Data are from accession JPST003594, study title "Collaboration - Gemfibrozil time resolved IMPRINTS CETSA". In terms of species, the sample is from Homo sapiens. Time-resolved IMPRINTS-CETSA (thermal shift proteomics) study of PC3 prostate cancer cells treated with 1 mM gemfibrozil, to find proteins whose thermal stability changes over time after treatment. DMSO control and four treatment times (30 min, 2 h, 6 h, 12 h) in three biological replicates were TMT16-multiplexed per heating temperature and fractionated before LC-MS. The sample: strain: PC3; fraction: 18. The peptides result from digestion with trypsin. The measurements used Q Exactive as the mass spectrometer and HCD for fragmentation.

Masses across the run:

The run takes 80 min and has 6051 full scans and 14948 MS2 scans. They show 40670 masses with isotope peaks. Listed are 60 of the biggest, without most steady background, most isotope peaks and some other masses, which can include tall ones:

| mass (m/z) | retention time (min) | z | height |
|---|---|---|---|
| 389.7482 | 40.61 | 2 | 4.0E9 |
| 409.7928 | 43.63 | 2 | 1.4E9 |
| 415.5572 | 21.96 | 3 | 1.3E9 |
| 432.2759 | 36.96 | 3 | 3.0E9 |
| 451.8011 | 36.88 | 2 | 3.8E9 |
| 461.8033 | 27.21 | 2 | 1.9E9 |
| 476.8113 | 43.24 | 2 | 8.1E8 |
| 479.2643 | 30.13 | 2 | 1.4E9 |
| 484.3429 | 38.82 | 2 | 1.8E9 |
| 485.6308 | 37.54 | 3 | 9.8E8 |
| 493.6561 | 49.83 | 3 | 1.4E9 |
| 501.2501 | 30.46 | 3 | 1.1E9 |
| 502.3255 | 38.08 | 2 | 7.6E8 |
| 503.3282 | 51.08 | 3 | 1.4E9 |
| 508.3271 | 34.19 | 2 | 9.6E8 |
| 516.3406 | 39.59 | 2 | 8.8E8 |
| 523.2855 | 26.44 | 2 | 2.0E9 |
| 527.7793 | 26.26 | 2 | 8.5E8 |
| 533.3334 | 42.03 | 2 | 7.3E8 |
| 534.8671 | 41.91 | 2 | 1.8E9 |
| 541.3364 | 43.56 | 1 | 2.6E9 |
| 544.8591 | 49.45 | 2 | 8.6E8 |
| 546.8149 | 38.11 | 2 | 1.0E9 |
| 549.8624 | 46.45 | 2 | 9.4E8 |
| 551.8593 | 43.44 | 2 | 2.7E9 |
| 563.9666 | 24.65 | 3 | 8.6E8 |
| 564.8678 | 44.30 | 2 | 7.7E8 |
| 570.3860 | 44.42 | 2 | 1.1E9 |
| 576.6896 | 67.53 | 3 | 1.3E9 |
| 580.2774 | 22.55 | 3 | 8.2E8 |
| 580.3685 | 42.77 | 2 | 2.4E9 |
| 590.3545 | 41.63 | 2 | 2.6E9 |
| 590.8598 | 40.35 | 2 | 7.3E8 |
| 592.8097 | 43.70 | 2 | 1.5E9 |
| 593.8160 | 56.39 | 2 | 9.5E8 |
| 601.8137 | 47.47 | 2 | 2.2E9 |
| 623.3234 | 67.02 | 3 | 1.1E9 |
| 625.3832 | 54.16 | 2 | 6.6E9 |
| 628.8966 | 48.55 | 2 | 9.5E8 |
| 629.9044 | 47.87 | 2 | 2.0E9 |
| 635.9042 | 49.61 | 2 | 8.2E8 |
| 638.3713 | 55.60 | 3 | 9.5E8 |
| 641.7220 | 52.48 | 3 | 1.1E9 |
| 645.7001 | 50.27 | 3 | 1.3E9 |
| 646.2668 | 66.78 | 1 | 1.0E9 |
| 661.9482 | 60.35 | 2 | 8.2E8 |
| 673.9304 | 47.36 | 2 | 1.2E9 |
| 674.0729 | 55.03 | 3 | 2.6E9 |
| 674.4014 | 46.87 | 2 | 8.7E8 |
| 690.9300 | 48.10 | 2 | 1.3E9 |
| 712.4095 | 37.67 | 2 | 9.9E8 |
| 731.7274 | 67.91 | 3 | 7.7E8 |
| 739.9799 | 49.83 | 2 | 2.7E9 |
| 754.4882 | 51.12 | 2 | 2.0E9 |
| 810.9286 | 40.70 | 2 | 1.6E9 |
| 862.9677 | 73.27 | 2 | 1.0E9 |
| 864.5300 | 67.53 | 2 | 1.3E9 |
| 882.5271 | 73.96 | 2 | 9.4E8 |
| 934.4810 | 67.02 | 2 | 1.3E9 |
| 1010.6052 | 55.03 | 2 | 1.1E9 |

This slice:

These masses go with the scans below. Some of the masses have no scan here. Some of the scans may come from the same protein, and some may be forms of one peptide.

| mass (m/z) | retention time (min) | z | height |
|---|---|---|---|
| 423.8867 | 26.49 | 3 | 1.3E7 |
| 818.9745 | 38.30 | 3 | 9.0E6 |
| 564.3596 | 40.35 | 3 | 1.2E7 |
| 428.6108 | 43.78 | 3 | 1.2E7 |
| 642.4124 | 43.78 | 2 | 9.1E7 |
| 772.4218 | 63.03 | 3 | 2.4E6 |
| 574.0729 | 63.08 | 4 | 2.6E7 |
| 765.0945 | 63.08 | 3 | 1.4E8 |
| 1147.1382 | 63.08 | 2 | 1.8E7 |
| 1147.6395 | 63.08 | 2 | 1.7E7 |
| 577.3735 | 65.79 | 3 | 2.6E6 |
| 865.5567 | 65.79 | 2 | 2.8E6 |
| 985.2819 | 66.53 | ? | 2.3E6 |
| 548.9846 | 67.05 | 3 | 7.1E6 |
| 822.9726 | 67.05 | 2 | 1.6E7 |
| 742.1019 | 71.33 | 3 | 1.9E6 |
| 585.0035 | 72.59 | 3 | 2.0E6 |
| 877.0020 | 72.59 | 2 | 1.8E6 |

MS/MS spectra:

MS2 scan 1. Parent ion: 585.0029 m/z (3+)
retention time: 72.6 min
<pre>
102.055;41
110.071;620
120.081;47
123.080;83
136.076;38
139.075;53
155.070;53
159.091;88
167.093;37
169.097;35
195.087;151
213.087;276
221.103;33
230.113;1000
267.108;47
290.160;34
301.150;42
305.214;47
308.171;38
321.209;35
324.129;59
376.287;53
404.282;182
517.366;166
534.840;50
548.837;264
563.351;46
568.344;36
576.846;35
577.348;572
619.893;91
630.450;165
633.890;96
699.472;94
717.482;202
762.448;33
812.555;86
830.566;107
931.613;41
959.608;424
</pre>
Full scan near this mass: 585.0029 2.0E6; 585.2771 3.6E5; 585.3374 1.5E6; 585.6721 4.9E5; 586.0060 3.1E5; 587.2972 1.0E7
Peaks accounted for:
230.113  y2
301.150  y3
404.282  b1
517.366  b2
630.450  b3
717.482  b4
830.566  b5
959.608  b6
548.837  b7(2+)
577.348  b8(2+)
633.890  b9(2+)
762.448  b11(2+)
213.087  y2-NH3
699.472  b4-H2O
812.555  b5-H2O
568.344  b8-H2O(2+)
376.287  a1
931.613  a6
167.093  internal-HG-CO
169.097  internal-AP
195.087  internal-HG
267.108  internal-EH
308.171  internal-HGL
324.129  internal-EHG
102.055  E immonium
110.071  H immonium
159.091  W immonium
305.214  cleaved tag
Peptide: [+304.2071]-VLLSLEHGLWAPN
ID confidence: very high, 99%
Not ruled out: none in contention

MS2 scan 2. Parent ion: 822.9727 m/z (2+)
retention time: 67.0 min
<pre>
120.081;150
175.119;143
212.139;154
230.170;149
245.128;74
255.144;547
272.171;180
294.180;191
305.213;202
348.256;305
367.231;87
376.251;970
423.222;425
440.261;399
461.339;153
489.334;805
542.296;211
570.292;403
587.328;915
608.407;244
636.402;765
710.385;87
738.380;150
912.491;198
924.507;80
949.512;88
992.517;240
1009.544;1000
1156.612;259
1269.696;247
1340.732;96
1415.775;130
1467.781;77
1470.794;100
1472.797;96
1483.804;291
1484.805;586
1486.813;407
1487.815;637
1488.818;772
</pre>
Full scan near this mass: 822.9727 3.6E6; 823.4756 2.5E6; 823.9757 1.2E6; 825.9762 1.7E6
Peaks accounted for:
175.119  y1
272.171  y2
440.261  y4
587.328  y5
912.491  y8
1009.544  y9
1156.612  y10
1269.696  y11
376.251  b1
489.334  b2
636.402  b3
255.144  y2-NH3
992.517  y9-NH3
570.292  y10-NH3(2+)
348.256  a1
461.339  a2
608.407  a3
245.128  internal-FP
294.180  internal-PPV
423.222  internal-PPVE
120.081  F immonium
305.213  cleaved tag
Peptide: [+304.2071]-ALFPPVEFPAPR
ID confidence: very high, 99%
Not ruled out: none in contention

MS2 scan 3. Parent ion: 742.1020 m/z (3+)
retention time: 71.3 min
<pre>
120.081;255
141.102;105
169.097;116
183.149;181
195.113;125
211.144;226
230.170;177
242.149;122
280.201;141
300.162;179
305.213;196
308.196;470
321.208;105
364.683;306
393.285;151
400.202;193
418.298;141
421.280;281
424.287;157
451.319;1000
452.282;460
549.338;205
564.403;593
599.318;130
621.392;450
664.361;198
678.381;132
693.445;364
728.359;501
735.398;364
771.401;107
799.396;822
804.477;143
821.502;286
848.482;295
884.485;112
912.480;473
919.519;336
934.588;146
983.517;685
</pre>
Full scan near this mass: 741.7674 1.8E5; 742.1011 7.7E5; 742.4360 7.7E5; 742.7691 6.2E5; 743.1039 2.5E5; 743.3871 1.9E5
Peaks accounted for:
451.319  y1
564.403  y2
693.445  y3
821.502  y4
934.588  y5
621.392  y8(2+)
452.282  b1
599.318  b2
728.359  b3
799.396  b4
912.480  b5
983.517  b6
804.477  y4-NH3
664.361  b3-CH4SO
735.398  b4-CH4SO
848.482  b5-CH4SO
919.519  b6-CH4SO
424.287  a1
771.401  a4
884.485  a5
141.102  internal-AP-CO
169.097  internal-AP
183.149  internal-PL-CO
195.113  internal-PP
211.144  internal-PL
242.149  internal-LQ
308.196  internal-PPL
421.280  internal-PPLL
549.338  internal-PPLLQ
678.381  internal-PPLLQE
120.081  F immonium
305.213  cleaved tag
Peptide: [+304.2071]-FM[+15.9949]EAIAPPLLQELK[+304.2071]
ID confidence: very high, 99%
Not ruled out: none in contention

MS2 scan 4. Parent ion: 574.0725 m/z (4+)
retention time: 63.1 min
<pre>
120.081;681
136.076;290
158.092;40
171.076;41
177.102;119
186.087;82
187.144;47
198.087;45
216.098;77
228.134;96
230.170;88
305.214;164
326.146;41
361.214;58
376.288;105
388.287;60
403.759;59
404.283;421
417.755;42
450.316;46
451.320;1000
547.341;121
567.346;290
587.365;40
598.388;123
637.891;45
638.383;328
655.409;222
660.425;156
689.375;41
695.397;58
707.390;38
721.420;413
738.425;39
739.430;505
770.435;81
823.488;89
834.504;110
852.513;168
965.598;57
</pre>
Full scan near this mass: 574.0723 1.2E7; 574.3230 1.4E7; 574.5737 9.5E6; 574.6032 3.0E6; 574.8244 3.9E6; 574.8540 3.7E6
Peaks accounted for:
451.320  y1
598.388  y2
655.409  y3
770.435  y4
404.283  b1
567.346  b2
638.383  b3
739.430  b4
852.513  b5
965.598  b6
721.420  b4-H2O
834.504  b5-H2O
376.288  a1
158.092  internal-NA-CO
186.087  internal-NA
198.087  internal-TN-H2O
216.098  internal-TN
228.134  internal-LN
120.081  F immonium
136.076  Y immonium
305.214  cleaved tag
Peptide: [+304.2071]-VYATILNAGTNTDGFK[+304.2071]
ID confidence: very high, 99%
Not ruled out: none in contention

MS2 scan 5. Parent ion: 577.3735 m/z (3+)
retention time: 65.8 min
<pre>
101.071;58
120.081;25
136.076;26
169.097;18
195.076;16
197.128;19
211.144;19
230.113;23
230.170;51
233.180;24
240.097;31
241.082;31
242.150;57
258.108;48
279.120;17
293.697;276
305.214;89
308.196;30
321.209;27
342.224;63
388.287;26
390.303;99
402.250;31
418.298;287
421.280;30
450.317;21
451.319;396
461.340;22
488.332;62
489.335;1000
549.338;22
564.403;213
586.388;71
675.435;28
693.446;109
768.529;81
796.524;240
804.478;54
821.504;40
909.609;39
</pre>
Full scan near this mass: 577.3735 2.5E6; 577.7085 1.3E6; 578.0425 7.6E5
Compared with scan 3, the neutral mass is about 494.19 Da lighter. The peaks in common include scan 3's y1, y2, y3 and y4. Shifted by that mass: that scan's b5 to 418.298 (b1 here), b6 to 489.335 (b2 here).
Peaks accounted for:
451.319  y1
564.403  y2
693.446  y3
821.504  y4
418.298  b1
489.335  b2
586.388  b3
796.524  b5
909.609  b6
675.435  y3-H2O
804.478  y4-NH3
402.250  y4-H2O(2+)
390.303  a1
461.340  a2
768.529  a5
169.097  internal-AP
211.144  internal-PL
230.113  internal-QE-CO
240.097  internal-QE-H2O
242.150  internal-LQ
258.108  internal-QE
308.196  internal-PPL
421.280  internal-PPLL
549.338  internal-PPLLQ
101.071  Q immonium
305.214  cleaved tag
Peptide: [+304.2071]-IAPPLLQELK[+304.2071]
ID confidence: very high, 99%
Not ruled out: none in contention

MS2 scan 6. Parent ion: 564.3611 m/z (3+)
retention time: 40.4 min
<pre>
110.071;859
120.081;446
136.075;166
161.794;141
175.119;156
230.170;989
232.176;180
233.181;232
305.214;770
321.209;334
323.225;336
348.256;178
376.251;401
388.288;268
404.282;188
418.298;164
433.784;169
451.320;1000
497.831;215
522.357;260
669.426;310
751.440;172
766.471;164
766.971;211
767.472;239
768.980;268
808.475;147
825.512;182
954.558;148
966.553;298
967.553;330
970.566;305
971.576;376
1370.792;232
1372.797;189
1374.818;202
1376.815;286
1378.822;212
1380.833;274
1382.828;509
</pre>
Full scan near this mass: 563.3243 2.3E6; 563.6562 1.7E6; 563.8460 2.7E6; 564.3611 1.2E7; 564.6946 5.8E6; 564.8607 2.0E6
Peaks accounted for:
451.320  y1
522.357  y2
669.426  y3
825.512  y5
954.558  y6
433.784  b2(2+)
120.081  F immonium
305.214  cleaved tag
Peptide: [+304.2071]-K[+304.2071]EGVFAK[+304.2071]
ID confidence: very high, 99%
Not ruled out: none in contention

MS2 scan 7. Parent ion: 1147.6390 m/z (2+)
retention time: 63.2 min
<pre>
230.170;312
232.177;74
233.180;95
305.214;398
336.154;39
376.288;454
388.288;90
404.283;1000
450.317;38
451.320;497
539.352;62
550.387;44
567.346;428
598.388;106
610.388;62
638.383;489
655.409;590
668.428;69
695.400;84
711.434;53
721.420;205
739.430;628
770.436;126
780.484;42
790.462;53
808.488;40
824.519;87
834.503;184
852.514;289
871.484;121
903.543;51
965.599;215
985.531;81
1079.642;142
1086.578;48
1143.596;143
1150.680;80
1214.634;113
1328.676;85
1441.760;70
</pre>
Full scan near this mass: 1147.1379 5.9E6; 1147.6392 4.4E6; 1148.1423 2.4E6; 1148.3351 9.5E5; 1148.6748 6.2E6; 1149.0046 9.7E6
Peaks accounted for:
451.320  y1
598.388  y2
655.409  y3
770.436  y4
871.484  y5
985.531  y6
1086.578  y7
1143.596  y8
1214.634  y9
1328.676  y10
1441.760  y11
404.283  b1
567.346  b2
638.383  b3
739.430  b4
852.514  b5
965.599  b6
1079.642  b7
1150.680  b8
721.420  b4-H2O
834.503  b5-H2O
376.288  a1
539.352  a2
610.388  a3
711.434  a4
824.519  a5
336.154  internal-YAT
305.214  cleaved tag
Peptide: [+304.2071]-VYATILNAGTNTDGFK[+304.2071] with an M+1 precursor
ID confidence: very high, 99%
Not ruled out: none in contention

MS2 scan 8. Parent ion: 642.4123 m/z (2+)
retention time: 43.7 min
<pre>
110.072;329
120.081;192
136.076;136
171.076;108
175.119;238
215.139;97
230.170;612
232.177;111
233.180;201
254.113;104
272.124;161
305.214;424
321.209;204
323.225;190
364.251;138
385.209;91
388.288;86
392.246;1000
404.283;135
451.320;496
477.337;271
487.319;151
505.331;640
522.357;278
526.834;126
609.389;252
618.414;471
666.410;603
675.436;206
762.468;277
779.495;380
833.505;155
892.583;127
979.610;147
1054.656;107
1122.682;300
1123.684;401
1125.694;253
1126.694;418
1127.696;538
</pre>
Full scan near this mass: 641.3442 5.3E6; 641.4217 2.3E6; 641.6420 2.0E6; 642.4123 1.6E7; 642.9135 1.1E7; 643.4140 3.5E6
Peaks accounted for:
451.320  y1
522.357  y2
609.389  y3
666.410  y4
779.495  y5
892.583  y6
392.246  b1
505.331  b2
618.414  b3
675.436  b4
762.468  b5
833.505  b6
487.319  b2-H2O
364.251  a1
477.337  a2
305.214  cleaved tag
Peptide: [+304.2071]-SILGSAK[+304.2071]
ID confidence: very high, 99%
Not ruled out: none in contention

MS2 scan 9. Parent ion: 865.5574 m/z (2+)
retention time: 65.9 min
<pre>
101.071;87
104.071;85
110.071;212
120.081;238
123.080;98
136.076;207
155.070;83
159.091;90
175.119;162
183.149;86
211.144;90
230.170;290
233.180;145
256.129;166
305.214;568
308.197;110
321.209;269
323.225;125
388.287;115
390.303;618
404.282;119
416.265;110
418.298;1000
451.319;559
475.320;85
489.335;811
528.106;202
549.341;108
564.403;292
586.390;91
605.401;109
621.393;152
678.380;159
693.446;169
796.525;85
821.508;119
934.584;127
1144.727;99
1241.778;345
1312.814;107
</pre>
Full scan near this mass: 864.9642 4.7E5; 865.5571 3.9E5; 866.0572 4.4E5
The same neutral mass as scan 5, at another charge and at about the same time. The peaks in common include that scan's b1, b2, b3, b5, y1, y2, y3 and y4.
Peaks accounted for:
451.319  y1
564.403  y2
693.446  y3
821.508  y4
934.584  y5
1144.727  y7
1241.778  y8
621.393  y8(2+)
1312.814  y9
418.298  b1
489.335  b2
586.390  b3
796.525  b5
390.303  a1
183.149  internal-PL-CO
211.144  internal-PL
308.197  internal-PPL
549.341  internal-PPLLQ
678.380  internal-PPLLQE
101.071  Q immonium
305.214  cleaved tag
Peptide: [+304.2071]-IAPPLLQELK[+304.2071]
ID confidence: very high, 99%
Not ruled out: none in contention

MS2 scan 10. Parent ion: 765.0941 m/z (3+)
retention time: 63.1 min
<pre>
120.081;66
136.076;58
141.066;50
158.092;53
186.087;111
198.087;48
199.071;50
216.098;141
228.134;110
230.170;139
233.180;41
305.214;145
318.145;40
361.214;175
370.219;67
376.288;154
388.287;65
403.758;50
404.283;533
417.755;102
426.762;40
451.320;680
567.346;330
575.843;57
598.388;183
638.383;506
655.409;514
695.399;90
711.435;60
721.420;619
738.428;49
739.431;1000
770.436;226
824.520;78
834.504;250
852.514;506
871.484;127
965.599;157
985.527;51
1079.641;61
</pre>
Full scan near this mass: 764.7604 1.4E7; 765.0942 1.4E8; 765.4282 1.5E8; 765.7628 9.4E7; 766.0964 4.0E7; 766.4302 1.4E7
Same neutral mass as scan 4, in a different charge state and at about the same time. Shared peaks include that scan's b3, b4, b5, b6, y1, y2, y3 and y4.
Peaks accounted for:
451.320  y1
598.388  y2
655.409  y3
770.436  y4
871.484  y5
985.527  y6
404.283  b1
567.346  b2
638.383  b3
739.431  b4
852.514  b5
965.599  b6
1079.641  b7
721.420  b4-H2O
834.504  b5-H2O
376.288  a1
711.435  a4
824.520  a5
158.092  internal-NA-CO
186.087  internal-NA
198.087  internal-TN-H2O
216.098  internal-TN
228.134  internal-LN
120.081  F immonium
136.076  Y immonium
305.214  cleaved tag
Peptide: [+304.2071]-VYATILNAGTNTDGFK[+304.2071]
ID confidence: very high, 99%
Not ruled out: none in contention

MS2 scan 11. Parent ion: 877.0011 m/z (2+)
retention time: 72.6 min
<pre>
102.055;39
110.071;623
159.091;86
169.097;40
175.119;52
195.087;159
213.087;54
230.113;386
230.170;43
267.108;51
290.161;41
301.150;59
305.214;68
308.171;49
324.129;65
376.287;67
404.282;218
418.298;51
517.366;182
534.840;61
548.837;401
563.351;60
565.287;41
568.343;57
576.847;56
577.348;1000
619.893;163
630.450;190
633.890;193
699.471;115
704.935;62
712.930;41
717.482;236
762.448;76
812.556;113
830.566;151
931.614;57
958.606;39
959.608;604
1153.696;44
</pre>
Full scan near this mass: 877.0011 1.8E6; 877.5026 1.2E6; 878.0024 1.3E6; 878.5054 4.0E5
Same neutral mass as scan 1, in a different charge state and at about the same time. Recurring here: that scan's b5, b6, b7(2+), b8(2+), b9(2+), b11(2+), y2 and y3.
Peaks accounted for:
230.113  y2
301.150  y3
404.282  b1
517.366  b2
630.450  b3
717.482  b4
830.566  b5
959.608  b6
548.837  b7(2+)
1153.696  b8
577.348  b8(2+)
633.890  b9(2+)
762.448  b11(2+)
213.087  y2-NH3
699.471  b4-H2O
812.556  b5-H2O
568.343  b8-H2O(2+)
376.287  a1
931.614  a6
169.097  internal-AP
195.087  internal-HG
267.108  internal-EH
308.171  internal-HGL
324.129  internal-EHG
102.055  E immonium
110.071  H immonium
159.091  W immonium
305.214  cleaved tag
Peptide: [+304.2071]-VLLSLEHGLWAPN
ID confidence: very high, 99%
Not ruled out: none in contention

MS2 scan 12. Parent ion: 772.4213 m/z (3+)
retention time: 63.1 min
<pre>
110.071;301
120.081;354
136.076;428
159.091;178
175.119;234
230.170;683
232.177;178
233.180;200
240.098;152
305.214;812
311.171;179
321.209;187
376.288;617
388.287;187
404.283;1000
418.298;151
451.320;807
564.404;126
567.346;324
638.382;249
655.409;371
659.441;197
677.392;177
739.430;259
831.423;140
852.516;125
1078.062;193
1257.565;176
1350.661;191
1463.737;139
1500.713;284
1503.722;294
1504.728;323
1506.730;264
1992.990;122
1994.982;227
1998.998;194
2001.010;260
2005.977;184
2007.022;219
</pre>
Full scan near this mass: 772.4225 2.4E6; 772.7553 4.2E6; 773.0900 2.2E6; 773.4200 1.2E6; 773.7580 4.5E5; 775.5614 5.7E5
Relative to scan 4, the neutral mass is about 21.98 Da heavier. Recurring here: scan 4's b1, b2, b3, b4, b5, y1 and y3.
Peaks accounted for:
451.320  y1
655.409  y3
1350.661  y10
1463.737  y11
404.283  b1
567.346  b2
638.382  b3
739.430  b4
852.516  b5
376.288  a1
120.081  F immonium
136.076  Y immonium
305.214  cleaved tag
Peptide: [+304.2071]-VYATILNAGTNTDGFK[+304.2071], carrying a sodium ion in place of a proton (+21.982 Da) at an undetermined site
ID confidence: high, 90%
Not ruled out: none in contention

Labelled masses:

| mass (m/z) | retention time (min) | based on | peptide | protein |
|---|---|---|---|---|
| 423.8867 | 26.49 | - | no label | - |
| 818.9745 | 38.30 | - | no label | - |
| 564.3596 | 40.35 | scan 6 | [+304.2071]-K[+304.2071]EGVFAK[+304.2071] | FASN |
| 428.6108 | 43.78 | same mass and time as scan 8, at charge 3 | [+304.2071]-SILGSAK[+304.2071] | FASN |
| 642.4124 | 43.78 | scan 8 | [+304.2071]-SILGSAK[+304.2071] | FASN |
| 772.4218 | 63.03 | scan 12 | [+304.2071]-VYATILNAGTNTDGFK[+304.2071] with a sodium ion in place of a proton (+21.982 Da) (unlocalised) | FASN |
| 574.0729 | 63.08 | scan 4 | [+304.2071]-VYATILNAGTNTDGFK[+304.2071] | FASN |
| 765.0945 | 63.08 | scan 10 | [+304.2071]-VYATILNAGTNTDGFK[+304.2071] | FASN |
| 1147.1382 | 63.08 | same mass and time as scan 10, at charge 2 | [+304.2071]-VYATILNAGTNTDGFK[+304.2071] | FASN |
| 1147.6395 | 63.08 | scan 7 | [+304.2071]-VYATILNAGTNTDGFK[+304.2071] with an M+1 precursor | FASN |
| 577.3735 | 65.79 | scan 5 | [+304.2071]-IAPPLLQELK[+304.2071] | FASN |
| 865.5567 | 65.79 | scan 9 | [+304.2071]-IAPPLLQELK[+304.2071] | FASN |
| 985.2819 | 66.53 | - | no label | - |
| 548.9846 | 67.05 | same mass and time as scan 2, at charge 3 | [+304.2071]-ALFPPVEFPAPR | FASN |
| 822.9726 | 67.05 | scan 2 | [+304.2071]-ALFPPVEFPAPR | FASN |
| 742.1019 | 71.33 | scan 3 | [+304.2071]-FM[+15.9949]EAIAPPLLQELK[+304.2071] | FASN |
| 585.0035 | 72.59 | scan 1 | [+304.2071]-VLLSLEHGLWAPN | FASN |
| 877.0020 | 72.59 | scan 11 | [+304.2071]-VLLSLEHGLWAPN | FASN |

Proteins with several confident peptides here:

- Scans 1, 2, 3, 4, 5, 6, 7, 8, 9, 10, 11 and 12: 7 peptides of Fatty acid synthase (FASN, P49327). These scans cover residues 242-257, 344-356, 667-673, 686-699, 814-825 and 1037-1043 of its 2511 residues.